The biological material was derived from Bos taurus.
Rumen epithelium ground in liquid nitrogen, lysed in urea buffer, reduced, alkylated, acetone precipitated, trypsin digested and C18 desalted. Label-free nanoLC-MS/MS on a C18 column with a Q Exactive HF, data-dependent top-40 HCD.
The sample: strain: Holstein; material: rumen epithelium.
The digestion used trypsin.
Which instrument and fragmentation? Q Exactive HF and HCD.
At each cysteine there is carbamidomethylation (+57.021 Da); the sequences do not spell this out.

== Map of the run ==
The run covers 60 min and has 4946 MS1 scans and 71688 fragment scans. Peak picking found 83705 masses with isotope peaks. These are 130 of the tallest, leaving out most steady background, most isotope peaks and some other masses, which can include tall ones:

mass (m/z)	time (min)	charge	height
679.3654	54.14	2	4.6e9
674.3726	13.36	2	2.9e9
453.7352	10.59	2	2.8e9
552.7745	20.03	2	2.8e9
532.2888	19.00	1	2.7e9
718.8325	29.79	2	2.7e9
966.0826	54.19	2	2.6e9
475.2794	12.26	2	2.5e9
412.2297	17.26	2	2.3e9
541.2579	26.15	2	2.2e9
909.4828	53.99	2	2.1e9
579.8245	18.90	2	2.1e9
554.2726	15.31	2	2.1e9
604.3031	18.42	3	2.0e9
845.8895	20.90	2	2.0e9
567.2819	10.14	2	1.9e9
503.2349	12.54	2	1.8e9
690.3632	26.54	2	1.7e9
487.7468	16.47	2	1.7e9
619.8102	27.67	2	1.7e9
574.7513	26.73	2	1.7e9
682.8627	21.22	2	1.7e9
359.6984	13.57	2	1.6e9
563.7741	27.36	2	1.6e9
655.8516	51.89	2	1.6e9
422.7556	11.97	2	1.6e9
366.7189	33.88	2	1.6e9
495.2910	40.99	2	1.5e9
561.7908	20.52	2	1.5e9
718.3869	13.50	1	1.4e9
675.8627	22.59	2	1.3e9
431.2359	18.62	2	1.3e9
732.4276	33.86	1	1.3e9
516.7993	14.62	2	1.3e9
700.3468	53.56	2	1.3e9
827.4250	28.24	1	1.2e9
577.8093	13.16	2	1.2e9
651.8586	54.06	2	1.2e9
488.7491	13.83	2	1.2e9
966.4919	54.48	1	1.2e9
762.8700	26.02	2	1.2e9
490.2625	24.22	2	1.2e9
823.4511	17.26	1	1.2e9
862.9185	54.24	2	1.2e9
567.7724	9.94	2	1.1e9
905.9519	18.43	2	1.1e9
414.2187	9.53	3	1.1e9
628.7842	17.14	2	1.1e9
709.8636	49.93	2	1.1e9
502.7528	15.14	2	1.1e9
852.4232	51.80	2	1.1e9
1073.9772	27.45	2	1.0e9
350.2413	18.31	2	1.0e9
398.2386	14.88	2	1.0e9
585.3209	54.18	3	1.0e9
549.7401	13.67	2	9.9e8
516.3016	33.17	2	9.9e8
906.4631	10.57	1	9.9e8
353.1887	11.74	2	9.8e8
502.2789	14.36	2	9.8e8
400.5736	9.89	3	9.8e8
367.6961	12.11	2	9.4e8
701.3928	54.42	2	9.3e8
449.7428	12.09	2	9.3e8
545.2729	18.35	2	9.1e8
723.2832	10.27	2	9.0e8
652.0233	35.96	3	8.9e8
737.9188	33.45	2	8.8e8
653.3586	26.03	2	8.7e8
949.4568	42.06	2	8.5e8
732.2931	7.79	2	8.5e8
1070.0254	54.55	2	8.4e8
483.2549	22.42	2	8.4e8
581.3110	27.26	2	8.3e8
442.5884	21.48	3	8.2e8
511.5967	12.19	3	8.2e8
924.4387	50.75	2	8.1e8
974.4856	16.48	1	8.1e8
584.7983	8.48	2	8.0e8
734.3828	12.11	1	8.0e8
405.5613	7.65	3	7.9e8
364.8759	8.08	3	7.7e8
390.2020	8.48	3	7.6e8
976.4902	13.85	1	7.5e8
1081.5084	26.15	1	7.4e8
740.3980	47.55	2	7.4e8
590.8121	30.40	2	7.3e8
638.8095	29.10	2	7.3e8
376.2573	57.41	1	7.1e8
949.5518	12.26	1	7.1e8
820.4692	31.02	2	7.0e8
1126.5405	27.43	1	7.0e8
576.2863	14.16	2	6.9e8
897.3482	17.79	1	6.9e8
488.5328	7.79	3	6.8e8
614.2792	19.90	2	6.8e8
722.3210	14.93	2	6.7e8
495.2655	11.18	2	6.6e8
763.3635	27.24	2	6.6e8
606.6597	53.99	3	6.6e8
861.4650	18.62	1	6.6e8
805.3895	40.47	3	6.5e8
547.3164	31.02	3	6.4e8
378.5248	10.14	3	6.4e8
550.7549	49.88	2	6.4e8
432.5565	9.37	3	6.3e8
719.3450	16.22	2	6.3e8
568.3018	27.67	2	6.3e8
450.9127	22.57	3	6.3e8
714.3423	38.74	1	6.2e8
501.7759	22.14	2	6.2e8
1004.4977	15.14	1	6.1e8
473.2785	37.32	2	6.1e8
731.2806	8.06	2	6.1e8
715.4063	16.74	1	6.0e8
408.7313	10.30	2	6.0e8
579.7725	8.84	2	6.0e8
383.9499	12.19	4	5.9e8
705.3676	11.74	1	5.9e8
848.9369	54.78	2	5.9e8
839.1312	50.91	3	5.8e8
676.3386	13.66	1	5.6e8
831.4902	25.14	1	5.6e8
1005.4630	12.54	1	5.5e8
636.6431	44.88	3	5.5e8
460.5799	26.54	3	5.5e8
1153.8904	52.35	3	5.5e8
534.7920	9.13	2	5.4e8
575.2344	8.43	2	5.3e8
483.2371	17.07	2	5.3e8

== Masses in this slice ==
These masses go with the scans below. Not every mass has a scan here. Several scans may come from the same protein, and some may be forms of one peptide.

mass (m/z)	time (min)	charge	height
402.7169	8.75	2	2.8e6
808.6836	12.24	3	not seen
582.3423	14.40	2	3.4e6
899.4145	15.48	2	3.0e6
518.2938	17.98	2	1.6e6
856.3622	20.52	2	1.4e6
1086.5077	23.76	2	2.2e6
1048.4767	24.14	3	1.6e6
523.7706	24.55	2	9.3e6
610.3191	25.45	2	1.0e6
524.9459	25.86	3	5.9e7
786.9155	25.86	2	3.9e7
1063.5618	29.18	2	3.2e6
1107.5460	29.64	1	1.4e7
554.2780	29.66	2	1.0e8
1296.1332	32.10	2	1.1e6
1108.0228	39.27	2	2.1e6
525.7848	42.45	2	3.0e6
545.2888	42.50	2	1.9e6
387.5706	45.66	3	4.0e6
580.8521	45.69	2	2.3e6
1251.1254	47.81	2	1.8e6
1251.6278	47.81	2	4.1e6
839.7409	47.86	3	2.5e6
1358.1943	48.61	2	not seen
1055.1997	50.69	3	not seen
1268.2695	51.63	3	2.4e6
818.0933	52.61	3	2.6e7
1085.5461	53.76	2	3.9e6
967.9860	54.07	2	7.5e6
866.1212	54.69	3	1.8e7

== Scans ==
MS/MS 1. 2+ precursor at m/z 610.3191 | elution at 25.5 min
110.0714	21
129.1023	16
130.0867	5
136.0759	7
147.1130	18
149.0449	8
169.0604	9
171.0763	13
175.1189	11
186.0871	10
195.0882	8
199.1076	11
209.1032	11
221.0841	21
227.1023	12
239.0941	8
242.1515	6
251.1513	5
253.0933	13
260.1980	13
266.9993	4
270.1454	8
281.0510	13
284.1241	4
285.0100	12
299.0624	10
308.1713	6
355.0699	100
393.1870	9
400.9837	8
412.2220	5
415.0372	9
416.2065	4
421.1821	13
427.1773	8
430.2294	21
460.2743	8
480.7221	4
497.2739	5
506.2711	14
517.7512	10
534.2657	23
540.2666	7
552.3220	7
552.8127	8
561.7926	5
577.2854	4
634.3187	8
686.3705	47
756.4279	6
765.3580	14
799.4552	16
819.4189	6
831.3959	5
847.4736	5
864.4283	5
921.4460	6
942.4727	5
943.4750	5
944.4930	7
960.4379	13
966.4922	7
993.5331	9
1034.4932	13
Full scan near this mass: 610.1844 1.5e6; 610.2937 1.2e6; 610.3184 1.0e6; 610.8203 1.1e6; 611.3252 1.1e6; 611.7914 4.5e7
Potential peptides:
1. PEGHLPEAELK - 99%
Protein: AHNAK nucleoprotein 2 (AHNAK2, A0A3Q1MK97)
Marked peaks:
- y6, 686.37
- b5, 534.27
- imm H, 110.07
- y1, 147.11
- y1-H2O, 129.10
- y7, 799.46
- a5, 506.27
- y2, 260.20
- b9, 960.44
- b4, 421.18
- b2, 227.10
- a2, 199.11
- y9, 993.53
- a4, 393.19
- y4, 460.27
- int PEAEL, 540.27
- int GHL, 308.17
- y9^2, 497.27
- y1-NH3, 130.09
- y10^2, 561.79
- b8, 831.40
- b8^2, 416.21
- b3, 284.12
- b9^2, 480.72

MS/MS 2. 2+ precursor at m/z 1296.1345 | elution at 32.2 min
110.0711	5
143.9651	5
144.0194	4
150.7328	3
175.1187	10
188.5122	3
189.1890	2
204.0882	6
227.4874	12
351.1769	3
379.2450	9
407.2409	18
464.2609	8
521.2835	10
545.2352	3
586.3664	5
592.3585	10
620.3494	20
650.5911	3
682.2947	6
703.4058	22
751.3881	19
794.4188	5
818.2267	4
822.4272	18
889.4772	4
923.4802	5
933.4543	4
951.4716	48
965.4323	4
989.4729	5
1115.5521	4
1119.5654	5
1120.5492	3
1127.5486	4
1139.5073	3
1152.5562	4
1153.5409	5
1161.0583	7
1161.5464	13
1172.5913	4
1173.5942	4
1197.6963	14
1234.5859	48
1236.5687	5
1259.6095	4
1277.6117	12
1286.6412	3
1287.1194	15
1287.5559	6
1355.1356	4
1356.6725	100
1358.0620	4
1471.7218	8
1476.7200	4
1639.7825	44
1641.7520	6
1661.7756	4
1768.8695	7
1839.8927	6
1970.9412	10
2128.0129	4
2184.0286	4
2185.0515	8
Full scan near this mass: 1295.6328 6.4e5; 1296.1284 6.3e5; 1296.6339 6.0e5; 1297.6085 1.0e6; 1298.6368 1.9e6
Potential peptides:
1. VGIHGGVMAEPADPSGPEADSTQIVR selected as M+1 - 99%
Protein: AHNAK nucleoprotein 2 (AHNAK2, A0A3Q1MK97)
Marked peaks:
- y13, 1356.67
- b13, 1234.59
- b10, 951.47
- y16, 1639.78
- y6, 703.41
- b7, 620.35
- b8, 751.39
- b4, 407.24
- b9, 822.43
- prec-NH3^2, 1287.12
- y1, 175.12
- y19, 1970.94
- b6, 521.28
- a7, 592.36
- a4, 379.25
- y14, 1471.72
- b5, 464.26
- y23^2, 1161.06
- y17, 1768.87
- y18, 1839.89
- b12, 1119.57
- a10, 923.48
- imm H, 110.07
- y12, 1259.61
- b10-H2O, 933.45
- y22, 2184.03
- y11+i, 1173.59
- y8, 889.48
- y10, 1115.55
- y11, 1172.59
- int HGGV, 351.18
- prec-H2O^2, 1286.64

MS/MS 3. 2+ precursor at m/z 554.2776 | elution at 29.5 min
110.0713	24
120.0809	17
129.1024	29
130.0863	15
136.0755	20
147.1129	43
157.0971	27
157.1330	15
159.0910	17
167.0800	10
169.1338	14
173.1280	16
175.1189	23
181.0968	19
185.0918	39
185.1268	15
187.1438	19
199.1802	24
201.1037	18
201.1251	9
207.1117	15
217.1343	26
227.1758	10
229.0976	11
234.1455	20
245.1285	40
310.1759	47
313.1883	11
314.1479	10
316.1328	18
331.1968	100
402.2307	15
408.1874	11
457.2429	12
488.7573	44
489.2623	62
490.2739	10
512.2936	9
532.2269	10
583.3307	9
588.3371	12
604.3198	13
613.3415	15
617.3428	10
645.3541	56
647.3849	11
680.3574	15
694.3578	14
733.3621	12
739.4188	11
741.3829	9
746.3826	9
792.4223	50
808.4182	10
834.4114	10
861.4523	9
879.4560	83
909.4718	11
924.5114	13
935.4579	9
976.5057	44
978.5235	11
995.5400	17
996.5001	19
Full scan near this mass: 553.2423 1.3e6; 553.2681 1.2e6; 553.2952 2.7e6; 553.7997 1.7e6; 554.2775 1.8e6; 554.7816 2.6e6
Potential peptides:
1. MPSFGVSAPSK - 99%
Protein: AHNAK nucleoprotein 2 (AHNAK2, A0A3Q1MK97)
Marked peaks:
- y3, 331.20
- y9, 879.46
- y5, 489.26
- y7, 645.35
- y8, 792.42
- y10^2, 488.76
- y10, 976.51
- y1, 147.11
- int PS, 185.09
- y1-H2O, 129.10
- int GV, 157.10
- y2, 234.15
- b3, 316.13
- a2, 201.10
- imm F, 120.08
- y4, 402.23
- y1-NH3, 130.09
- y6, 588.34
- y3-H2O, 313.19
- b2, 229.10
- int PS-H2O, 167.08
- y9-H2O, 861.45

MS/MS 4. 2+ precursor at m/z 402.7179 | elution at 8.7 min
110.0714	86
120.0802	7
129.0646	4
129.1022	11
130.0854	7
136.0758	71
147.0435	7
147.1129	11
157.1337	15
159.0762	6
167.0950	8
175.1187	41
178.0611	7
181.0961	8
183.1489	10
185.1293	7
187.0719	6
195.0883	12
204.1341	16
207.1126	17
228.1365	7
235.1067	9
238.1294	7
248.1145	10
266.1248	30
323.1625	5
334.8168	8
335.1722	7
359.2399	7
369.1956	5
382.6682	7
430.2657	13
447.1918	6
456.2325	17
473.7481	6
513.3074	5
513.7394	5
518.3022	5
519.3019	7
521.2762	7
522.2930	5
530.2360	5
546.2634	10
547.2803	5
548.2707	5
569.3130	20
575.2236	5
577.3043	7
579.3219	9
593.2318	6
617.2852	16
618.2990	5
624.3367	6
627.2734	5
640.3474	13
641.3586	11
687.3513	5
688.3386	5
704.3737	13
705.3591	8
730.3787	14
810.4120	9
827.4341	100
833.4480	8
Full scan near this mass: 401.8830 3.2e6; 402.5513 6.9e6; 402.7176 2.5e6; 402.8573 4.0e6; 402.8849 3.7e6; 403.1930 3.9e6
Potential peptides:
1. VQM(+15.99)PSVK - 90%
Protein: AHNAK nucleoprotein 2 (AHNAK2, A0A3Q1MK97)
Marked peaks:
- y4, 430.27
- y1, 147.11
- y1-H2O, 129.10
- y6-CH4SO, 641.36
- y6, 705.36
- b2, 228.14
- y1-NH3, 130.09
- y5, 577.30
- y6-NH3, 688.34
- y6-H2O, 687.35
- y5-CH4SO, 513.31

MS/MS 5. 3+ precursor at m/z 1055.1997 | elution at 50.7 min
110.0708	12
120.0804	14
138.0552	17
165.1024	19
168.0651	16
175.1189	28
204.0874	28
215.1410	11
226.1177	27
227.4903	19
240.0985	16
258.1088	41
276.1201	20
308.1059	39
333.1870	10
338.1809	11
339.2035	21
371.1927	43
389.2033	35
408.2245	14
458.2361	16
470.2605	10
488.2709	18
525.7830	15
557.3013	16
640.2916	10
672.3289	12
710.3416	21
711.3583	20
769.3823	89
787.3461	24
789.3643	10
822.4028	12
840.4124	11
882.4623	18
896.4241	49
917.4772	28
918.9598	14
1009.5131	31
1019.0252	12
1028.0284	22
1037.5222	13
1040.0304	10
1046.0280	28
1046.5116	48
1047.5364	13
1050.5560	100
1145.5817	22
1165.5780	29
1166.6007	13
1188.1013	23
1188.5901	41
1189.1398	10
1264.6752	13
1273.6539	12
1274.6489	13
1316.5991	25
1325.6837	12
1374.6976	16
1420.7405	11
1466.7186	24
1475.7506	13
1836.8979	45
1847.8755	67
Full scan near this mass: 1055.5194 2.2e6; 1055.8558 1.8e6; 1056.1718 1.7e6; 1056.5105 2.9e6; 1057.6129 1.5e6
Potential peptides:
1. SSTLVEGDPQLSLPSSVSDVDPALPDVSSHK - 99%
Protein: AHNAK nucleoprotein 2 (AHNAK2, A0A3Q1MK97)
Marked peaks:
- y10, 1050.56
- y7, 769.38
- y18, 1836.90
- b4-H2O, 371.19
- b3-H2O, 258.11
- b4, 389.20
- y11, 1165.58
- int PQ, 226.12
- y14, 1466.72
- y23^2, 1188.10
- int PQL, 339.20
- b3, 276.12
- y8, 882.46
- b5, 488.27
- y4, 458.24
- y5, 557.30
- y10^2, 525.78
- y18^2, 918.96
- y12, 1264.68
- imm H, 110.07
- y6, 672.33
- y20^2, 1019.03
- int TL, 215.14
- b8, 789.36
- b5-H2O, 470.26

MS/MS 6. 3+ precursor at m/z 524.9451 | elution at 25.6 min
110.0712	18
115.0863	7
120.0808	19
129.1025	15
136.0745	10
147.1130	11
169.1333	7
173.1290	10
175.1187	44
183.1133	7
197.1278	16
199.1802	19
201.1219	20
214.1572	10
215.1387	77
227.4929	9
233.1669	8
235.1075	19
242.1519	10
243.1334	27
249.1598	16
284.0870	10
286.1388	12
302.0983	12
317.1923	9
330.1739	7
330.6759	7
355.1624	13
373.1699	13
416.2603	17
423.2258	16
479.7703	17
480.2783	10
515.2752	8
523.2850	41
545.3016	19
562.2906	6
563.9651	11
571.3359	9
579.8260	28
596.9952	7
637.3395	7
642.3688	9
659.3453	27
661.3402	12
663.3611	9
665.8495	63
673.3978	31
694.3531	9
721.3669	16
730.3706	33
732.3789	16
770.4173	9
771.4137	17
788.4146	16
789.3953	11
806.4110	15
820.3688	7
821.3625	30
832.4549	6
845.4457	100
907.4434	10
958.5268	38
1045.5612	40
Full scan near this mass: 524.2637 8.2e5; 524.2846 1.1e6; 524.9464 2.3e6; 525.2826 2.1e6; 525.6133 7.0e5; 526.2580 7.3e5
Potential peptides:
1. LEGDLSLGDKEVAAR - 99%
Protein: AHNAK nucleoprotein 2 (AHNAK2, A0A3Q1MK97)
Marked peaks:
- y8, 845.45
- a2, 215.14
- y13^2, 665.85
- y1, 175.12
- y10^2, 523.29
- y10, 1045.56
- y9, 958.53
- y14^2, 730.37
- y6, 673.40
- y11^2, 579.83
- b2, 243.13
- int LS, 201.12
- y5, 545.30
- y4, 416.26
- y9^2, 479.77
- y14-H2O^2, 721.37
- y8^2, 423.23
- int DKE-H2O, 355.16
- int DKE, 373.17
- int EGD, 302.10
- int GDL, 286.14
- int LS-CO, 173.13
- int EGD-H2O, 284.09
- y3, 317.19
- y7-H2O, 770.42
- y12^2, 637.34
- int LS-H2O, 183.11

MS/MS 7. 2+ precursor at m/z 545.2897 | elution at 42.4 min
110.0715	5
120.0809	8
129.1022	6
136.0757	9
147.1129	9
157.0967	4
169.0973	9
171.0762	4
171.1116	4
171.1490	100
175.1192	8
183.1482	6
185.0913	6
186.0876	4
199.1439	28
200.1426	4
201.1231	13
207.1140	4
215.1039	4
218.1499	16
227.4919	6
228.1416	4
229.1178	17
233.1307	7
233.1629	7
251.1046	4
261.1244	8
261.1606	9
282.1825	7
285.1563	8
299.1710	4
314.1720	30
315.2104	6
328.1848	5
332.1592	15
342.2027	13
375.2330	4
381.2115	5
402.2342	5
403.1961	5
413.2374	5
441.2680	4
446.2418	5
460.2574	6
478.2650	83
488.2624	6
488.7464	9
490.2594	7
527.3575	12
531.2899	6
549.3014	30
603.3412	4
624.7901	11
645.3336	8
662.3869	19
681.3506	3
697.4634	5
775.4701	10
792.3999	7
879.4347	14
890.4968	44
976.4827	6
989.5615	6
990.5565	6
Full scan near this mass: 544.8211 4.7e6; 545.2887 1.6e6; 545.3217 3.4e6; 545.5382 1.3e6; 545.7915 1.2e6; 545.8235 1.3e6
Potential peptides:
1. LPSFGWSPAK - 99%
Protein: AHNAK nucleoprotein 2 (AHNAK2, A0A3Q1MK97)
Marked peaks:
- y2, 218.15
- y8, 879.43
- y2-NH3, 201.12
- y1, 147.11
- y9^2, 488.75
- imm F, 120.08
- y6, 645.33
- y7, 792.40
- y1-H2O, 129.10
- y9, 976.48
- a2, 183.15
- y4, 402.23
Probably co-isolated: VVDLLAPYAK, charge 2, m/z 544.82; its peaks: b2 199.14, b3 314.17, y3 381.21, y4 478.27, y5 549.30, y6 662.39, y7 775.47, y8 890.50, y9 989.56

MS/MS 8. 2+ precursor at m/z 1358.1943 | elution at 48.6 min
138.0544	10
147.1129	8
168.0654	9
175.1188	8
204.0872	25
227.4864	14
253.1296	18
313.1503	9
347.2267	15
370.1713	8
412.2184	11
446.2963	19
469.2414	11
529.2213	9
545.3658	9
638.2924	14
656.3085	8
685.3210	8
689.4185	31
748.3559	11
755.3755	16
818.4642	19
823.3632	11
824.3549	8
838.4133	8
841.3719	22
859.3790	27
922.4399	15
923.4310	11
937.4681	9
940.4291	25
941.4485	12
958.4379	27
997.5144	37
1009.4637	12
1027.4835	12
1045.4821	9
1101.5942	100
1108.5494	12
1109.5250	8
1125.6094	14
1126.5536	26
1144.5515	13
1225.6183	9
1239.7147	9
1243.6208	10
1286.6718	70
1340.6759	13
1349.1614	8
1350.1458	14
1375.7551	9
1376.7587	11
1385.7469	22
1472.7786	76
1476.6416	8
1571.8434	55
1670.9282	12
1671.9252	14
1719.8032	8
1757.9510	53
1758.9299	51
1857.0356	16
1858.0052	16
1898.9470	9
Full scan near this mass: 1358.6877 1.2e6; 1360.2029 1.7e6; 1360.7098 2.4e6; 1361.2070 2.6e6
Potential peptides:
1. VSSTDGPSQVSVVSVGQPWEGSVVTVK - 99%
Protein: AHNAK nucleoprotein 2 (AHNAK2, A0A3Q1MK97)
Marked peaks:
- y10, 1101.59
- y14, 1472.78
- y12, 1286.67
- y15, 1571.84
- y17, 1757.95
- y7, 689.42
- b9, 859.38
- b10, 958.44
- b12-H2O, 1126.55
- b10-H2O, 940.43
- y13, 1385.75
- b9-H2O, 841.37
- y4, 446.30
- y8, 818.46
- y18, 1857.04
- y3, 347.23
- y16+i, 1671.93
- b12, 1144.55
- b11-H2O, 1027.48
- y16, 1670.93
- int PSQV, 412.22
- b13, 1243.62
- b13-H2O, 1225.62
- b11, 1045.48
- int PSQ, 313.15
- b6-H2O, 529.22
- y5, 545.37
- int PWEGSV, 656.31
- y1, 147.11
- int GPSQ, 370.17

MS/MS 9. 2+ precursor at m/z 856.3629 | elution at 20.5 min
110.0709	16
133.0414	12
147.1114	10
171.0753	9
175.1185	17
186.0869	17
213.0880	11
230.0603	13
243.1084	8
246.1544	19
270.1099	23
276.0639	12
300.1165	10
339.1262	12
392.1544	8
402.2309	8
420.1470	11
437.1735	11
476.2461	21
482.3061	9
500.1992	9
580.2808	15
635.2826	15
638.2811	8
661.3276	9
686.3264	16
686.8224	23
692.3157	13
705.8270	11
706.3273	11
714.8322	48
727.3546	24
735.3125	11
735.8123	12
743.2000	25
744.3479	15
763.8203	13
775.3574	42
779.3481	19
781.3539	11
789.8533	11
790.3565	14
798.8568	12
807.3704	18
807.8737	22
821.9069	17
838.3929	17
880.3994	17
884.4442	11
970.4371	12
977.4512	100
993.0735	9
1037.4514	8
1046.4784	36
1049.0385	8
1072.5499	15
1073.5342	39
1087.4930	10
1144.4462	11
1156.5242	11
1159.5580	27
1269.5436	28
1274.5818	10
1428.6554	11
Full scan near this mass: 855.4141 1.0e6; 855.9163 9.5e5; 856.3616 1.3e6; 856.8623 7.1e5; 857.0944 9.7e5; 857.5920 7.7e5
Potential peptides:
1. GQGPDLS(+79.97)PTSTDTEAR - 99%
Protein: AHNAK nucleoprotein 2 (AHNAK2, A0A3Q1MK97)
Marked peaks:
- y9, 977.45
- y14-H3PO4^2, 714.83
- y10-H3PO4, 1046.48
- y11-H3PO4, 1159.56
- int GPD, 270.11
- y13-H3PO4^2+i, 686.82
- prec-H3PO4^2+i, 807.87
- y4, 476.25
- y7, 779.35
- y2, 246.15
- prec-H3PO4^2, 807.37
- y1, 175.12
- y8, 880.40
- b2, 186.09
- y13-H3PO4^2, 686.33
- y11-H3PO4^2, 580.28
- y14^2, 763.82
- y6, 692.32
- y13^2+i, 735.81
- b5-H2O, 437.17
- y10, 1144.45
- y14-H3PO4, 1428.66
- y13^2, 735.31
- int PD, 213.09
- y12-H3PO4, 1274.58
- b3, 243.11

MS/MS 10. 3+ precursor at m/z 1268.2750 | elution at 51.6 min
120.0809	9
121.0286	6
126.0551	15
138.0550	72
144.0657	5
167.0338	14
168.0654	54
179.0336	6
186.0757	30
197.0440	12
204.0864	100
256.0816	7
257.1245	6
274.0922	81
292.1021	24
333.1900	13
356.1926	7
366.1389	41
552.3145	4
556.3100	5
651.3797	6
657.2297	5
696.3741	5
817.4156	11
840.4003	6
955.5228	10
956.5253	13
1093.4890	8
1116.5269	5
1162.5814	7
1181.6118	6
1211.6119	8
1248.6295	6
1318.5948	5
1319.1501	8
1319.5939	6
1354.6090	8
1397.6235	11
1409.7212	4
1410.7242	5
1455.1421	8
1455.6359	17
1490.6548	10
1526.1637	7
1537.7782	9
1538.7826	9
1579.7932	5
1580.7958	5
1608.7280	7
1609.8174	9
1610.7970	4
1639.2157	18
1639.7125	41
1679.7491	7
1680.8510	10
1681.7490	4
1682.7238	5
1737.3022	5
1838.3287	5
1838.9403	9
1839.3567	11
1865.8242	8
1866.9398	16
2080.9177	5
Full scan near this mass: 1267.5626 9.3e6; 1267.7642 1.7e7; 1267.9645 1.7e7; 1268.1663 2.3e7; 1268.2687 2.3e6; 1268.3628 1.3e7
Potential peptides:
1. FGFSSPEAADSAVDVQAAERPPALCLPSDAQGLDSAR - 60%
Protein: AHNAK nucleoprotein 2 (AHNAK2, A0A3Q1MK97), if the peptide is right
Marked peaks:
- y3, 333.19
- y8, 817.42
- imm F, 120.08
- y23^2, 1211.61
- b17, 1679.75
- b16, 1608.73
- y11, 1116.53

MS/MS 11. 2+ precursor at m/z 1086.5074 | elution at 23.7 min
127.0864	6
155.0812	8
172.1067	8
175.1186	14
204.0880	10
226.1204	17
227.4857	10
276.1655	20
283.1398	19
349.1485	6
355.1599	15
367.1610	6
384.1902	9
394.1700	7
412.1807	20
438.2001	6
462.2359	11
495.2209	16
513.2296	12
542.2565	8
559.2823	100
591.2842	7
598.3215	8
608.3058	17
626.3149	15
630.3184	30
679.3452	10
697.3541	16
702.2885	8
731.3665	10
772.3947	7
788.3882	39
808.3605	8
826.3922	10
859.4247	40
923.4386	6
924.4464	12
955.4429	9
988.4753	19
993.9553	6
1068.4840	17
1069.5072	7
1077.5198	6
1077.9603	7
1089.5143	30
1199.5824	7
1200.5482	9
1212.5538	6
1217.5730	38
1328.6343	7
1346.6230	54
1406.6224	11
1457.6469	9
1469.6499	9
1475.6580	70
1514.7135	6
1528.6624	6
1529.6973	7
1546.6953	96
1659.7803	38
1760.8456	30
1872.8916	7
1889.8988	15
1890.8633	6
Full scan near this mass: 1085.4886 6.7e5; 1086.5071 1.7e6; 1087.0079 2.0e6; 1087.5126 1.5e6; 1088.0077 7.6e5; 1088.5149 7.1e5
Potential peptides:
1. GPQETLAEEQTEAGTAPGETR - 99%
Protein: AHNAK nucleoprotein 2 (AHNAK2, A0A3Q1MK97)
Marked peaks:
- y5, 559.28
- y15, 1546.70
- y14, 1475.66
- y13, 1346.62
- y9, 859.42
- y8, 788.39
- y12, 1217.57
- y16, 1659.78
- y6, 630.32
- y11, 1089.51
- b4, 412.18
- y2, 276.17
- b3, 283.14
- y10, 988.48
- int PQ, 226.12
- b6-H2O, 608.31
- b7, 697.35
- b5-H2O, 495.22
- b6, 626.31
- int PQE, 355.16
- y1, 175.12
- b5, 513.23
- b7-H2O, 679.35
- y7, 731.37
- b8, 826.39
- a4, 384.19
- y12-NH3, 1200.55
- b9, 955.44
- y14-H2O, 1457.65
- a6, 598.32
- b2, 155.08
- y5-NH3, 542.26
- b4-H2O, 394.17
- a2, 127.09

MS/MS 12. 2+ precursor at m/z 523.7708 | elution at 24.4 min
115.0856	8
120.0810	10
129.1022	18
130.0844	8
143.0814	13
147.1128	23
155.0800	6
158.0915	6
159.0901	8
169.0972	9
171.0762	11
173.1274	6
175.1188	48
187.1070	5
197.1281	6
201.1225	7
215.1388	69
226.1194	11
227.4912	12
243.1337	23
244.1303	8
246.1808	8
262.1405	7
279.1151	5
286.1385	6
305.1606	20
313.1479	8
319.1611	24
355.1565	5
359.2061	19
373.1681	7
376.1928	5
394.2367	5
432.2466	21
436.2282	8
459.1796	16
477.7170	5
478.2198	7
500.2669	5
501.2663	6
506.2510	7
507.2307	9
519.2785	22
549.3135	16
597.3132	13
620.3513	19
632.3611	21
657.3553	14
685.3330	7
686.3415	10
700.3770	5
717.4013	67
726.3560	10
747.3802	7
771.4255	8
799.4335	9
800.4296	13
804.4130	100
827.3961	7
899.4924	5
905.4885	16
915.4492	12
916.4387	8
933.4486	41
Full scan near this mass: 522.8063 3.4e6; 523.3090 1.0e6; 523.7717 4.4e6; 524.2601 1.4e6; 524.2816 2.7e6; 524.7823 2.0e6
Against scan 6, the neutral mass is about 526.29 Da lighter. The peaks in common include that scan's b2. Moved by the same mass: scan 6's y6 to 147.11 (y1 here), y8 to 319.16 (y3 here), y9 to 432.25 (y4 here), y10 to 519.28 (y5 here).
Potential peptides:
1. LEGDLSLGDK - 99%
Protein: AHNAK nucleoprotein 2 (AHNAK2, A0A3Q1MK97)
Marked peaks:
- y8, 804.41
- a2, 215.14
- y9, 933.45
- y3, 319.16
- b2, 243.13
- y1, 147.11
- y5, 519.28
- y6, 632.36
- y4, 432.25
- y1-H2O, 129.10
- y9-H2O, 915.45
- y9-NH3, 916.44
- y2-H2O, 244.13
- y1-NH3, 130.08
- y2, 262.14
- y7, 747.38
- int LS, 201.12
- y5-H2O, 501.27
- int GDL, 286.14
- int LS-CO, 173.13

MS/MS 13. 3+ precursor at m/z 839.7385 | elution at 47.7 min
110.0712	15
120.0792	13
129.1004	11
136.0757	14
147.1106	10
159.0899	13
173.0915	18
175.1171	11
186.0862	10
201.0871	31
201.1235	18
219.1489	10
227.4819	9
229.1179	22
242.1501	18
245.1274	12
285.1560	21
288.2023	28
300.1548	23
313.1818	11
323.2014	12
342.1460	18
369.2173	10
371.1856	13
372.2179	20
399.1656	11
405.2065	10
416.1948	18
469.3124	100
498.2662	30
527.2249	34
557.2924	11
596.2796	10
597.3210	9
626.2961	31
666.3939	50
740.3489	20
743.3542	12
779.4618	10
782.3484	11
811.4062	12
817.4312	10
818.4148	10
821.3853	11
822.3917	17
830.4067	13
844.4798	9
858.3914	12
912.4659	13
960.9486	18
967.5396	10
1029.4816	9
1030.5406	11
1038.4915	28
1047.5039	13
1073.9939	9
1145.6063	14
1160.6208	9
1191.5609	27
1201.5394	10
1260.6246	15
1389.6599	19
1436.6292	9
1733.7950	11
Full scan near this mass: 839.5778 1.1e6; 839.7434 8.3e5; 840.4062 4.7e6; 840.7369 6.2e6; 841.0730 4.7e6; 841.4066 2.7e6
Potential peptides:
1. AEVAAPDVEVSLPSVEVDTQAPGAK with a calcium ion in place of two protons (+37.947 Da) (unlocalised) - 40%
Protein: AHNAK nucleoprotein 2 (AHNAK2, A0A3Q1MK97), if the peptide is right
Marked peaks:
- y10^2, 527.22
- b2, 201.09
- y20^2, 1038.49
- b3, 300.15
- y4, 372.22
- int VAA, 242.15
- a2, 173.09
- y2-NH3, 201.12
- b13-H2O, 1260.62
- b4, 371.19
- y1-H2O, 129.10
- y1, 147.11
- y16^2, 818.41
- y21^2, 1073.99
- y20-H2O^2, 1029.48

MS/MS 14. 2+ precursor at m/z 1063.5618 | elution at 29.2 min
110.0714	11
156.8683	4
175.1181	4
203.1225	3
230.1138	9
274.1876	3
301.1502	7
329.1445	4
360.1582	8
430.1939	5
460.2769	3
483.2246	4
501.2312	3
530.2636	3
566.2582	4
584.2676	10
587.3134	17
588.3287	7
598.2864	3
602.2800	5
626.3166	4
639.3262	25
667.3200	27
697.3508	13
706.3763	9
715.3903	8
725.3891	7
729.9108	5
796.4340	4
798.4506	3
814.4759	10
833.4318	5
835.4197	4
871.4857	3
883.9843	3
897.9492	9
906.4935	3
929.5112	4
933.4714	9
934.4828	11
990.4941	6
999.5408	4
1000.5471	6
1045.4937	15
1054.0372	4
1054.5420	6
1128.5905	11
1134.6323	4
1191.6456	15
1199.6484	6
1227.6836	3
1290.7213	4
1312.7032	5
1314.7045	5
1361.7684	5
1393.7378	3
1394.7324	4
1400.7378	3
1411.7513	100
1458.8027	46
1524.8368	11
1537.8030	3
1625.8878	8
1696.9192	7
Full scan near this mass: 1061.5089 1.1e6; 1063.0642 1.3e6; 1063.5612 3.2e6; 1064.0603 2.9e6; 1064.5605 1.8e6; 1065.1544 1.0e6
Potential peptides:
1. TQAEATLPSVQADVKPSEVR - 99%
Protein: AHNAK nucleoprotein 2 (AHNAK2, A0A3Q1MK97)
Marked peaks:
- y13, 1411.75
- y5, 587.31
- b7-H2O, 697.35
- y14, 1524.84
- y10, 1128.59
- b6-H2O, 584.27
- y7, 814.48
- y13^2, 706.38
- b2, 230.11
- y15, 1625.89
- b3, 301.15
- y16, 1696.92
- prec-H2O^2, 1054.54
- y9, 1000.55
- b4, 430.19
- b6, 602.28
- y12, 1314.70
- y1, 175.12
- y13-NH3, 1394.73
- b5-H2O, 483.22
- int QAE, 329.14
- y8, 929.51
- y11, 1227.68
- y13-H2O, 1393.74
- y2, 274.19
- b5, 501.23
- int PSVQAD, 598.29

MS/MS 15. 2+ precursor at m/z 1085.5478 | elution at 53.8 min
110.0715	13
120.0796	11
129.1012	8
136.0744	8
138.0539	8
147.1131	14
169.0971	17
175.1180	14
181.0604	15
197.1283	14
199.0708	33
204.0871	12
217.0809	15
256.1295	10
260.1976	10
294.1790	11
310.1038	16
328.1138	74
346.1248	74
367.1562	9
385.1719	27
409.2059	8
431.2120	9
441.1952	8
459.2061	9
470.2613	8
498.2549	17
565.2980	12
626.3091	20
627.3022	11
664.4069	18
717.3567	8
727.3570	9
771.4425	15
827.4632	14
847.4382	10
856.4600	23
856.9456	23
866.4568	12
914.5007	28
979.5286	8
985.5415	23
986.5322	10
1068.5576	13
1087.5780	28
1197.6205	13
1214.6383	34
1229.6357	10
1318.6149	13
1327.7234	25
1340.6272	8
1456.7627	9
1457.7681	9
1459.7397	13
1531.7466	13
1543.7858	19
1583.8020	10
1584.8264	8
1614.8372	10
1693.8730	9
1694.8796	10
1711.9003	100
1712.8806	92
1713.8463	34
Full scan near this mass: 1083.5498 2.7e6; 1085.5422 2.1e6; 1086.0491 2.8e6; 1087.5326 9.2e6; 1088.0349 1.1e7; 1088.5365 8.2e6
Potential peptides:
1. ESEIPASEIQTASYGFSLLK - 99%
Protein: AHNAK nucleoprotein 2 (AHNAK2, A0A3Q1MK97)
Marked peaks:
- y16, 1711.90
- b3-H2O, 328.11
- b3, 346.12
- y11, 1214.64
- b2-H2O, 199.07
- y8, 914.50
- int PASE, 385.17
- y12, 1327.72
- y9, 985.54
- y16^2, 856.46
- y14, 1543.79
- y6, 664.41
- int PASEI, 498.25
- int PA, 169.10
- b2, 217.08
- y7, 827.46
- y1, 147.11
- y10-H2O, 1068.56
- y11-NH3, 1197.62
- b6, 627.30
- imm F, 120.08
- y2, 260.20
- y15, 1614.84
- y16-NH3, 1694.88
- y16-H2O^2, 847.44
- int PAS, 256.13
- a4, 431.21
- y13+i, 1457.77
- y16-H2O, 1693.87
- b4, 459.21
- y13, 1456.76
- imm Y, 136.07
- b4-H2O, 441.20
- y1-H2O, 129.10

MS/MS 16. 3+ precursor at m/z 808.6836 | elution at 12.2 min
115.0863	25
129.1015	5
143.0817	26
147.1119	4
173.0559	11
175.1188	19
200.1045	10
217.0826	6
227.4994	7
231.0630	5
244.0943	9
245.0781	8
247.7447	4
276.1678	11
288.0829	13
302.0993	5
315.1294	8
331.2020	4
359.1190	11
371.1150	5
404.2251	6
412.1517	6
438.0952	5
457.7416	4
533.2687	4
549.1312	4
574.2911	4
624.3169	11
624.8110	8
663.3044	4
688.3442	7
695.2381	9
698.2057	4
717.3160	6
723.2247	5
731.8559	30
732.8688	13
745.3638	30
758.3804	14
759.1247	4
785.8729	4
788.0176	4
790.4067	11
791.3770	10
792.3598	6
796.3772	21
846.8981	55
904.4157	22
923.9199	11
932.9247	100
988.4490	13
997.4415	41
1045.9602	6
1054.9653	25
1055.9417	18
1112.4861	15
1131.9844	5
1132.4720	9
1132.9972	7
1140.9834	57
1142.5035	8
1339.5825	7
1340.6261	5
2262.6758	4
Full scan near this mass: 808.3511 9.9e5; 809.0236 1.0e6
Potential peptides:
1. AAGDDEGDTESQTMTRPQETQR selected as M+1 - 99%
Protein: AHNAK nucleoprotein 2 (AHNAK2, A0A3Q1MK97)
Marked peaks:
- y16^2, 932.92
- y20^2, 1140.98
- y14^2, 846.90
- y17^2, 997.44
- y12^2, 731.86
- b2, 143.08
- a2, 115.09
- y18^2, 1054.97
- y15^2, 904.42
- y13^2, 796.38
- y1, 175.12
- y19^2, 1112.49
- y6, 758.38
- y17-H2O^2, 988.45
- int GDD, 288.08
- y16-H2O^2, 923.92
- int GD, 173.06
- y10^2, 624.32
- int AGDD, 359.12
- b3, 200.10
- int AGD, 244.09
- y20-NH3^2, 1132.47
- b4, 315.13
- int DE, 245.08
- y11^2, 688.34
- y3, 404.23
- int DT, 217.08
- b5-H2O, 412.15
- y18-H2O^2, 1045.96
- int DD, 231.06
- y20-H2O^2, 1131.98
- int DEG, 302.10
- y7^2, 457.74
- y4, 533.27

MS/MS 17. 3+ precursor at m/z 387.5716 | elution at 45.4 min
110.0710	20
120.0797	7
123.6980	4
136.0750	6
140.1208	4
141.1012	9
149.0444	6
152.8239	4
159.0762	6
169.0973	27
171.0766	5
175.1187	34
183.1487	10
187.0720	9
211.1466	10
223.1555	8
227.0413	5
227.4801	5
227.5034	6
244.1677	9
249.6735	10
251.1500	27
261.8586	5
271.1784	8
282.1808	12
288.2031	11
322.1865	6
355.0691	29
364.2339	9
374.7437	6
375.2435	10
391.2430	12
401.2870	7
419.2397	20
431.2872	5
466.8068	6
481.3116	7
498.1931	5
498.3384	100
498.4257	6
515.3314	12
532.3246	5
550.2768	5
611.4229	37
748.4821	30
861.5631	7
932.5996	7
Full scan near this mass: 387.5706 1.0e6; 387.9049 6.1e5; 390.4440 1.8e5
Potential peptides:
1. MPALHLPIIR - 99%
Protein: AHNAK nucleoprotein 2 (AHNAK2, A0A3Q1MK97)
Marked peaks:
- y4, 498.34
- y5, 611.42
- y1, 175.12
- y6, 748.48
- int PA, 169.10
- int LH, 251.15
- int PALH, 419.24
- imm H, 110.07
- int PAL, 282.18
- y9^2, 515.33
- y2, 288.20
- y4^2, 249.67
- int PA-CO, 141.10
- int LHL, 364.23
- int LH-CO, 223.16
- y2-NH3, 271.18
- y4-NH3, 481.31
- y3, 401.29
- y7, 861.56
- y8, 932.60
- int ALH, 322.19
- y8^2, 466.81
- y6^2, 374.74
- y7^2, 431.29
- int PALHL, 532.32
- b5, 550.28

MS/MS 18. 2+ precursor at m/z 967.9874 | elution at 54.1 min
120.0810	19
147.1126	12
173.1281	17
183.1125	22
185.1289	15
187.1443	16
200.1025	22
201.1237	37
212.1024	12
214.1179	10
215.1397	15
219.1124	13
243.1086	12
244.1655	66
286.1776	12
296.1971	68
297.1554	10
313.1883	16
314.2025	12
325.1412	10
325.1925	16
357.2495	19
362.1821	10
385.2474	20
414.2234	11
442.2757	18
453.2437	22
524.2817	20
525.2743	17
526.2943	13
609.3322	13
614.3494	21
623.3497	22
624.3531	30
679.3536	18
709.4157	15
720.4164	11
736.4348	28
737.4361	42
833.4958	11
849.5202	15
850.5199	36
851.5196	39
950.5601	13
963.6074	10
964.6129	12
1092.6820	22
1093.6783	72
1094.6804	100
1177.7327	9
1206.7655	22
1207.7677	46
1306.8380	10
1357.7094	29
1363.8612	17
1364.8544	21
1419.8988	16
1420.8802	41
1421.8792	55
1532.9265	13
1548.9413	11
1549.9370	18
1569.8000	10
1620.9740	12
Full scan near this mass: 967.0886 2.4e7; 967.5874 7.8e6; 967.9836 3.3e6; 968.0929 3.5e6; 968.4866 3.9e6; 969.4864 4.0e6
Potential peptides:
1. FAFPDPGSEADVFIPAVR - 60%
Protein: AHNAK nucleoprotein 2 (AHNAK2, A0A3Q1MK97), if the peptide is right
Marked peaks:
- y13, 1357.71
- imm F, 120.08
- y4, 442.28
- y13^2, 679.35
- b2, 219.11
- y15, 1569.80

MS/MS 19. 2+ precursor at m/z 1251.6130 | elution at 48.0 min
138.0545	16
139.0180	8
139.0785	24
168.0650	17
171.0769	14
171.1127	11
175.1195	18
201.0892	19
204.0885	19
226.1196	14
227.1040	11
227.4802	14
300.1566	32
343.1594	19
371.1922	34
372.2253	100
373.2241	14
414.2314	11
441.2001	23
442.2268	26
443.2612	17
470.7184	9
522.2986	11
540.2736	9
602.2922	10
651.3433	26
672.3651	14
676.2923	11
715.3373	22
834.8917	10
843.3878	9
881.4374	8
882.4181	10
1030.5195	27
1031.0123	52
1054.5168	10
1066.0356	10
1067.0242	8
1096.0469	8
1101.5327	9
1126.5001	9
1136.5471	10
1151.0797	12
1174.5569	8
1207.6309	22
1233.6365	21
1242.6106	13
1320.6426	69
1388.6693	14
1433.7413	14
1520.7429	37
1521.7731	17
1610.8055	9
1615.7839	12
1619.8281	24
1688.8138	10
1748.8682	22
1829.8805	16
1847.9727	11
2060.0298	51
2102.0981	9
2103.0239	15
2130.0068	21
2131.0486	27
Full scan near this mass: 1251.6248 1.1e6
Potential peptides:
1. AEVAAPDVEVSLPSVEVDTLAPGAK + a calcium ion in place of two protons (+37.947 Da) (site open) - 40%
Protein: AHNAK nucleoprotein 2 (AHNAK2, A0A3Q1MK97), if the peptide is right
Marked peaks:
- y4, 372.23
- y20^2, 1031.01
- b4, 371.19
- b3, 300.16
- b21, 2131.05
- b5, 442.23
- int PDVE, 441.20
- b2, 201.09
- y15, 1521.77
- y5, 443.26
- a21, 2103.02
- int APG, 226.12
- prec-H2O^2, 1242.61
- b9, 882.42

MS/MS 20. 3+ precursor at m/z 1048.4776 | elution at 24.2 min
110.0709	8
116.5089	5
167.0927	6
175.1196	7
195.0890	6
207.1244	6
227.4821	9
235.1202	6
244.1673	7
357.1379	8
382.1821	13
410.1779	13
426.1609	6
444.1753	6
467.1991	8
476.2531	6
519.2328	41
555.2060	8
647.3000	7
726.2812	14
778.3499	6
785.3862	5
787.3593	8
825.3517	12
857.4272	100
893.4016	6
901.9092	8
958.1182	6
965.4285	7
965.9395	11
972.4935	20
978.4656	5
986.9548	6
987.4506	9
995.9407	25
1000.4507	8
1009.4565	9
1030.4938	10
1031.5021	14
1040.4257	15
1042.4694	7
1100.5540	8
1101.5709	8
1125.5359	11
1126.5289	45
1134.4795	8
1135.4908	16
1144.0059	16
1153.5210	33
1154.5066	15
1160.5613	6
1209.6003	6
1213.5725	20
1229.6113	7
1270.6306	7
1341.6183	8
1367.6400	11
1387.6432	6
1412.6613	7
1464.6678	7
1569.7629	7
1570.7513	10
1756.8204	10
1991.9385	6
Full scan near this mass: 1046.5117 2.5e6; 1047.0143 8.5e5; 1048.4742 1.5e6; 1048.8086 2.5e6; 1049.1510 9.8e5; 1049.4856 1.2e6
Potential peptides:
1. SQGHGSGDVSAGLPHGEGTAQSPGDPLQPSCR - 99%
Protein: AHNAK nucleoprotein 2 (AHNAK2, A0A3Q1MK97)
Marked peaks:
- y7, 857.43
- y10, 1126.53
- y4, 519.23
- b13, 1153.52
- y19^2, 995.94
- y11, 1213.57
- b13-H2O, 1135.49
- b25^2, 1144.01
- b12, 1040.43
- b8, 726.28
- b4, 410.18
- a4, 382.18
- b9, 825.35
- b21^2, 965.94
- y28^2, 1367.64
- a13, 1125.54
- y17, 1756.82
- y15, 1570.75
- b22^2, 1009.46
- y19-NH3^2, 987.45
- imm H, 110.07
- b5, 467.20
- b22-H2O^2, 1000.45
- b20^2, 901.91
- b17^2, 787.36
- y12, 1341.62
- y30^2, 1464.67
- prec-H2O^3, 1042.47
- y13, 1412.66
- y5, 647.30
- y1, 175.12
- b15, 1387.64
- int GH, 195.09
- int GH-CO, 167.09
- y19-H2O^2, 986.95
- b20-NH3^2, 893.40
- int PH, 235.12
- b17-H2O^2, 778.35
- int PH-CO, 207.12
- y24^2, 1209.60

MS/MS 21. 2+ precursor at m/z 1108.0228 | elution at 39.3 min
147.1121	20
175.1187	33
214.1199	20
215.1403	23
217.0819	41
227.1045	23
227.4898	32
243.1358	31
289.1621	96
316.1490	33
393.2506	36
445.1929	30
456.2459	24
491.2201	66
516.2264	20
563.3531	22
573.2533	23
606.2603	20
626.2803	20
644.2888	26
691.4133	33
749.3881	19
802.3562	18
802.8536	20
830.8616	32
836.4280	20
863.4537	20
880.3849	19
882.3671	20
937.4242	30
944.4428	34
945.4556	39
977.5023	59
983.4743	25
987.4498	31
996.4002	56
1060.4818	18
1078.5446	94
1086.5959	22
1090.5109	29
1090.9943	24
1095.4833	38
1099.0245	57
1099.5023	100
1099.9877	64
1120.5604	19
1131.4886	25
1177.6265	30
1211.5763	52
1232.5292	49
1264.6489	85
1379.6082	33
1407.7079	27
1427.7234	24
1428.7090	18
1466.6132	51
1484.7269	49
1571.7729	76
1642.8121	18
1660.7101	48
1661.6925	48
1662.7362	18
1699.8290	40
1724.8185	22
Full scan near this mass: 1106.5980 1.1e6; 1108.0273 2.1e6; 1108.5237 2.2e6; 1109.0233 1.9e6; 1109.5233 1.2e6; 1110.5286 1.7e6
Potential peptides:
1. TDVEAGASGYSVTGGGDQGIFVK - 99%
Protein: AHNAK nucleoprotein 2 (AHNAK2, A0A3Q1MK97)
Marked peaks:
- prec-NH3^2, 1099.50
- y11, 1078.54
- y13, 1264.65
- y16, 1571.77
- y10, 977.50
- prec-H2O^2, 1099.02
- y15, 1484.73
- b2, 217.08
- y18, 1699.83
- y3, 393.25
- b3, 316.15
- y6, 691.41
- y12, 1177.63
- b4, 445.19
- b7, 644.29
- y14, 1427.72
- b6, 573.25
- y5, 563.35
- b5, 516.23
- y1, 147.11
- y8, 863.45
- b7-H2O, 626.28
- y17, 1642.81
Probably co-isolated: EIVNVGHSFHVNFEDSDNR, charge 2, m/z 1108.01; its peaks: y1 175.12, b2 243.14, y2 289.16, b4 456.25, y4 491.22, b8 836.43, y8 996.40, b10 1120.56, y10 1232.53, y14 1660.71

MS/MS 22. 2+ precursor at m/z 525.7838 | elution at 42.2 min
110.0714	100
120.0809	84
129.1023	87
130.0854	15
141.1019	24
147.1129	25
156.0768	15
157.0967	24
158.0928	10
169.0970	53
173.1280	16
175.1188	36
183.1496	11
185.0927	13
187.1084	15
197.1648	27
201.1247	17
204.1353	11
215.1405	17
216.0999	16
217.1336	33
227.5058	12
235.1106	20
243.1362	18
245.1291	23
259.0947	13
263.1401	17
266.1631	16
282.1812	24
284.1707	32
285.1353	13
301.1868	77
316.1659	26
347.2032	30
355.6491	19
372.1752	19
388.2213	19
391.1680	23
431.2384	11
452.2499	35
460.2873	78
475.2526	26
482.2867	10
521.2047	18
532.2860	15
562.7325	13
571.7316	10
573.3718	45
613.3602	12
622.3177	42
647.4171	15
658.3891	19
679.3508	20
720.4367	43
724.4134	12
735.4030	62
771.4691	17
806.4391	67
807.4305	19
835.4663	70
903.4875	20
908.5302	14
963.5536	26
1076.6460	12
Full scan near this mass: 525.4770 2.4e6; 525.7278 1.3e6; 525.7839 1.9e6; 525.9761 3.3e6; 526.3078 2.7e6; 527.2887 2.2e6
Potential peptides:
1. FPALFSSPGK - 99%
Protein: AHNAK nucleoprotein 2 (AHNAK2, A0A3Q1MK97)
Marked peaks:
- y1-H2O, 129.10
- imm F, 120.08
- y3, 301.19
- y8, 806.44
- y7, 735.40
- y6, 622.32
- y9^2, 452.25
- a2, 217.13
- b3, 316.17
- y5, 475.25
- y1, 147.11
- int PAL, 282.18
- b2, 245.13
- y9, 903.49
- y4, 388.22
- y2-NH3, 187.11
- y1-NH3, 130.09
- y2, 204.14

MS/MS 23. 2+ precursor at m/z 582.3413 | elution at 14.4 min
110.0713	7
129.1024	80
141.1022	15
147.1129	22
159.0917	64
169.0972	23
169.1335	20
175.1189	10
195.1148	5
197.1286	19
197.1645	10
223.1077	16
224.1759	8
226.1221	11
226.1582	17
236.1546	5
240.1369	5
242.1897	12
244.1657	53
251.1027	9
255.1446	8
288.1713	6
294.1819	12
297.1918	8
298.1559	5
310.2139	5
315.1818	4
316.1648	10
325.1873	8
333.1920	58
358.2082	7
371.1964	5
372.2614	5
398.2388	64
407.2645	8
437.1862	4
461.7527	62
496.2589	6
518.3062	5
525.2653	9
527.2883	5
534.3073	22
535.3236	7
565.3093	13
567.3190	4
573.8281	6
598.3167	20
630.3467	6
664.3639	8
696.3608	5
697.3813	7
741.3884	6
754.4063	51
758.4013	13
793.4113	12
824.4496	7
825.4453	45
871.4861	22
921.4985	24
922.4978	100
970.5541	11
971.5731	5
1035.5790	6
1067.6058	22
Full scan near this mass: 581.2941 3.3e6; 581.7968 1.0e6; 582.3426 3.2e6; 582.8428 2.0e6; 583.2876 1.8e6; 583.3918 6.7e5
Potential peptides:
1. KLPAGVAEPGPK - 99%
Protein: AHNAK nucleoprotein 2 (AHNAK2, A0A3Q1MK97)
Marked peaks:
- y10, 922.50
- y1-H2O, 129.10
- y4, 398.24
- y10^2, 461.75
- y2, 244.17
- y8, 754.41
- y9, 825.45
- int PA, 169.10
- y1, 147.11
- y6, 598.32
- int PA-CO, 141.10
- b2, 242.19
- int PAGVAE, 525.27
- int PAGV, 325.19
- b2-H2O, 224.18
- y7, 697.38
- y11, 1035.58
- prec-NH3^2, 573.83
- y5, 527.29

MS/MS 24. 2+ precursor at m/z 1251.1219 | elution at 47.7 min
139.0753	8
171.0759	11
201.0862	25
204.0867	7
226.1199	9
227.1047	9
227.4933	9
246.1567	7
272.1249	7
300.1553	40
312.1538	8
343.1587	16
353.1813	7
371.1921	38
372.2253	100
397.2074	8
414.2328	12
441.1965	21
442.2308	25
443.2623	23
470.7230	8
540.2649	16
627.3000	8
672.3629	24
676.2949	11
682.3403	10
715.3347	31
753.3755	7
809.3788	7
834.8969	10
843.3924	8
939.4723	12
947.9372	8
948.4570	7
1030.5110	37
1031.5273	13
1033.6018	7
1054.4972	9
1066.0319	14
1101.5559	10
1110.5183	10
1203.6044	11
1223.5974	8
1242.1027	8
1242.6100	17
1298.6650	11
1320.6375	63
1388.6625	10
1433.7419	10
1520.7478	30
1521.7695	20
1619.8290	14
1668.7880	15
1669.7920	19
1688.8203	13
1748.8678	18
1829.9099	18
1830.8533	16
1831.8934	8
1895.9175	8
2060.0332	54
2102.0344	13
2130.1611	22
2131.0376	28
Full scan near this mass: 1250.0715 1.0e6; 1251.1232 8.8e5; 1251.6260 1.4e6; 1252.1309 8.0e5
Potential peptides:
1. AEVAAPDVEVSLPSVEVDTQAPGAK with a sodium ion in place of a proton (+21.982 Da); the site is not settled - 90%
Protein: AHNAK nucleoprotein 2 (AHNAK2, A0A3Q1MK97)
Marked peaks:
- y4, 372.23
- y13, 1320.64
- y20, 2060.03
- b3, 300.16
- b4, 371.19
- y20^2, 1030.51
- y15, 1520.75
- y21, 2131.04
- b2, 201.09
- b5, 442.23
- y7, 672.36
- y5, 443.26
- int PDVE, 441.20
- y17, 1748.87
- b18, 1829.91
- prec-NH3^2, 1242.61
- int PDVEV, 540.26
- y16, 1619.83
- y21^2, 1066.03
- a5, 414.23
- y22^2, 1101.56
- y14, 1433.74
- int APG, 226.12
- y12, 1223.60
- prec-H2O^2, 1242.10
- int PDV, 312.15
- int PDVEVS, 627.30
- b8, 753.38
- b4-H2O, 353.18

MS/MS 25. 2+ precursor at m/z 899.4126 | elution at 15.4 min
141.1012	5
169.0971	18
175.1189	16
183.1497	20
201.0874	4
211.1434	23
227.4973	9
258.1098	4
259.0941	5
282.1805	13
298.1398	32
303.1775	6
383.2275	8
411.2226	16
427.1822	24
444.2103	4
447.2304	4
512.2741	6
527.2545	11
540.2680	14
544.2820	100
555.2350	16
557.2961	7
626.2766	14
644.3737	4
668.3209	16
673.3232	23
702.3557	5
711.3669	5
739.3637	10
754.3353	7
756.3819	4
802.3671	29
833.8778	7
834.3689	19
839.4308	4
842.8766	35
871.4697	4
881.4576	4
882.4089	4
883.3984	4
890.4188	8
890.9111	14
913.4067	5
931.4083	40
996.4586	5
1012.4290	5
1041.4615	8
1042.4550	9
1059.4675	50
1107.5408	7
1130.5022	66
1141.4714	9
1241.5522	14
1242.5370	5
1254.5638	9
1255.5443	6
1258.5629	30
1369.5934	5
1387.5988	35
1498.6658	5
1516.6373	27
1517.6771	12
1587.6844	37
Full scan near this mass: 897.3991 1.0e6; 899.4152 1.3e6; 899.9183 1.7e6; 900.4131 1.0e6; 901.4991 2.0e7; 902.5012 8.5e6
Potential peptides:
1. LPAEEQAQEEEPGSQR - 99%
Protein: AHNAK nucleoprotein 2 (AHNAK2, A0A3Q1MK97)
Marked peaks:
- y5, 544.28
- y10, 1130.50
- y9, 1059.47
- y8, 931.41
- y14, 1587.68
- y15^2, 842.88
- y12, 1387.60
- int PAE, 298.14
- y11, 1258.56
- y7, 802.37
- y13, 1516.64
- int PAEE, 427.18
- y6, 673.32
- b2, 211.14
- a2, 183.15
- y15-NH3^2, 834.37
- int PA, 169.10
- b4, 411.22
- b6, 668.32
- y1, 175.12
- y11-NH3, 1241.55
- b5, 540.27
- prec-NH3^2, 890.91
- int PAEEQA, 626.28
- b3, 282.18
- y5-NH3, 527.25
- b7, 739.36
- prec-H2O^2, 890.42
- y9-H2O, 1041.46
- a4, 383.23
- y15-H2O^2, 833.88
- y2, 303.18
- a5, 512.27
- y8-H2O, 913.41
- a7, 711.37
- int EE, 259.09
- int PA-CO, 141.10
- b9, 996.46
- y12-H2O, 1369.59
- y4, 447.23
- int AE, 201.09
- int EQ, 258.11

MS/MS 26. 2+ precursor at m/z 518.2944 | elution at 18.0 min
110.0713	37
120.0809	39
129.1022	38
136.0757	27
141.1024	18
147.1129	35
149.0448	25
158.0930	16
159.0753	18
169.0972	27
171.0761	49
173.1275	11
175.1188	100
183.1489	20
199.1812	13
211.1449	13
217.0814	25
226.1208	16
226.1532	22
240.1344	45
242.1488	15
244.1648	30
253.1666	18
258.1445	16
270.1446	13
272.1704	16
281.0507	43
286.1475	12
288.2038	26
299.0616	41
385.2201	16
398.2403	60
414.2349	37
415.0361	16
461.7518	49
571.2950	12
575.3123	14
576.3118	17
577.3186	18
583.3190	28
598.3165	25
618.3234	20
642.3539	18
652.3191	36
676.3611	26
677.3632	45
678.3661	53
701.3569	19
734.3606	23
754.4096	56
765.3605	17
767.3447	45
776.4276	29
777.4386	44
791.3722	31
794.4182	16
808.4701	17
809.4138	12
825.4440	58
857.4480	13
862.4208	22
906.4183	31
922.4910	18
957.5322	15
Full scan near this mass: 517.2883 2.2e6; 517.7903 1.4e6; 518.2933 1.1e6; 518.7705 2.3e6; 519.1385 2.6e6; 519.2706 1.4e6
Compared with scan 23, the neutral mass is about 128.09 Da lighter. Recurring here: that scan's y1, y2, y4, y6, y8, y9, y10 and y10^2.
Potential peptides:
1. LPAGVAEPGPK - 99%
Protein: AHNAK nucleoprotein 2 (AHNAK2, A0A3Q1MK97)
Marked peaks:
- y4, 398.24
- y9, 825.44
- y8, 754.41
- y10^2, 461.75
- y1-H2O, 129.10
- y1, 147.11
- y2, 244.16
- y6, 598.32
- y2-H2O, 226.15
- a2, 183.15
- y10, 922.49
- b2, 211.14
Probably co-isolated: IRDWYQR, charge 2, m/z 518.77; its peaks: y1 175.12, b3 385.22, b4 571.30, y4 652.32, b5 734.36, y5 767.34, b6 862.42

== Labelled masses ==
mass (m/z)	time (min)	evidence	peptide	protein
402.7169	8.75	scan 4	VQM(+15.99)PSVK	AHNAK2
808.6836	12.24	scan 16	AAGDDEGDTESQTMTRPQETQR selected as M+1	AHNAK2
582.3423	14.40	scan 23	KLPAGVAEPGPK	AHNAK2
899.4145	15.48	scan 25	LPAEEQAQEEEPGSQR	AHNAK2
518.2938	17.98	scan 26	LPAGVAEPGPK	AHNAK2
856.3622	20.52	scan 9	GQGPDLS(+79.97)PTSTDTEAR	AHNAK2
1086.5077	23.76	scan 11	GPQETLAEEQTEAGTAPGETR	AHNAK2
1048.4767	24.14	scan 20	SQGHGSGDVSAGLPHGEGTAQSPGDPLQPSCR	AHNAK2
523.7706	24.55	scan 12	LEGDLSLGDK	AHNAK2
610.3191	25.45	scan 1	PEGHLPEAELK	AHNAK2
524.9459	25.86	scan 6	LEGDLSLGDKEVAAR	AHNAK2
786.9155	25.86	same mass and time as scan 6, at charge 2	LEGDLSLGDKEVAAR	AHNAK2
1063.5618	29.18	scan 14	TQAEATLPSVQADVKPSEVR	AHNAK2
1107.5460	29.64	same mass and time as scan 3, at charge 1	MPSFGVSAPSK	AHNAK2
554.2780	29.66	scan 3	MPSFGVSAPSK	AHNAK2
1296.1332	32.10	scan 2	VGIHGGVMAEPADPSGPEADSTQIVR selected as M+1	AHNAK2
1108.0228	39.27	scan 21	TDVEAGASGYSVTGGGDQGIFVK	AHNAK2
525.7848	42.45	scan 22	FPALFSSPGK	AHNAK2
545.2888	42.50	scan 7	LPSFGWSPAK	AHNAK2
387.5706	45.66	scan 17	MPALHLPIIR	AHNAK2
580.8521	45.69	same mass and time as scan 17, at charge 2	MPALHLPIIR	AHNAK2
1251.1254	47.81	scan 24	AEVAAPDVEVSLPSVEVDTQAPGAK and a sodium ion in place of a proton (+21.982 Da), position not fixed by the fragments	AHNAK2
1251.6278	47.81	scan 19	AEVAAPDVEVSLPSVEVDTLAPGAK and a calcium ion in place of two protons (+37.947 Da), position not fixed by the fragments (only a guess)	AHNAK2, if the peptide is right
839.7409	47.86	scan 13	AEVAAPDVEVSLPSVEVDTQAPGAK with a calcium ion in place of two protons (+37.947 Da); the site is not settled (only a guess)	AHNAK2, if the peptide is right
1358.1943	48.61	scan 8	VSSTDGPSQVSVVSVGQPWEGSVVTVK	AHNAK2
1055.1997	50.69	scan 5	SSTLVEGDPQLSLPSSVSDVDPALPDVSSHK	AHNAK2
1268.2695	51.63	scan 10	FGFSSPEAADSAVDVQAAERPPALCLPSDAQGLDSAR (uncertain)	AHNAK2, if the peptide is right
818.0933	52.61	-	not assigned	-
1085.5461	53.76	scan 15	ESEIPASEIQTASYGFSLLK	AHNAK2
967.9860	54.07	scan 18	FAFPDPGSEADVFIPAVR (uncertain)	AHNAK2, if the peptide is right
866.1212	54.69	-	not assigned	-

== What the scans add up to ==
- Scans 1, 2, 3, 4, 5, 6, 7, 8, 9, 11, 12, 14, 15, 16, 17, 20, 21, 22, 23, 24, 25 and 26: 22 peptides of AHNAK nucleoprotein 2 (AHNAK2, A0A3Q1MK97). These scans cover residues 17-39, 93-104, 178-209, 293-313, 393-414, 454-463, 509-519, 571-581, 596-602, 652-666, 963-987, 3724-3743, 4887-4896, 4900-4930, 5080-5111, 5132-5141, 5282-5308 and 5397-5442 of its 5697 residues. Scans 10, 13, 18 and 19 may belong here too.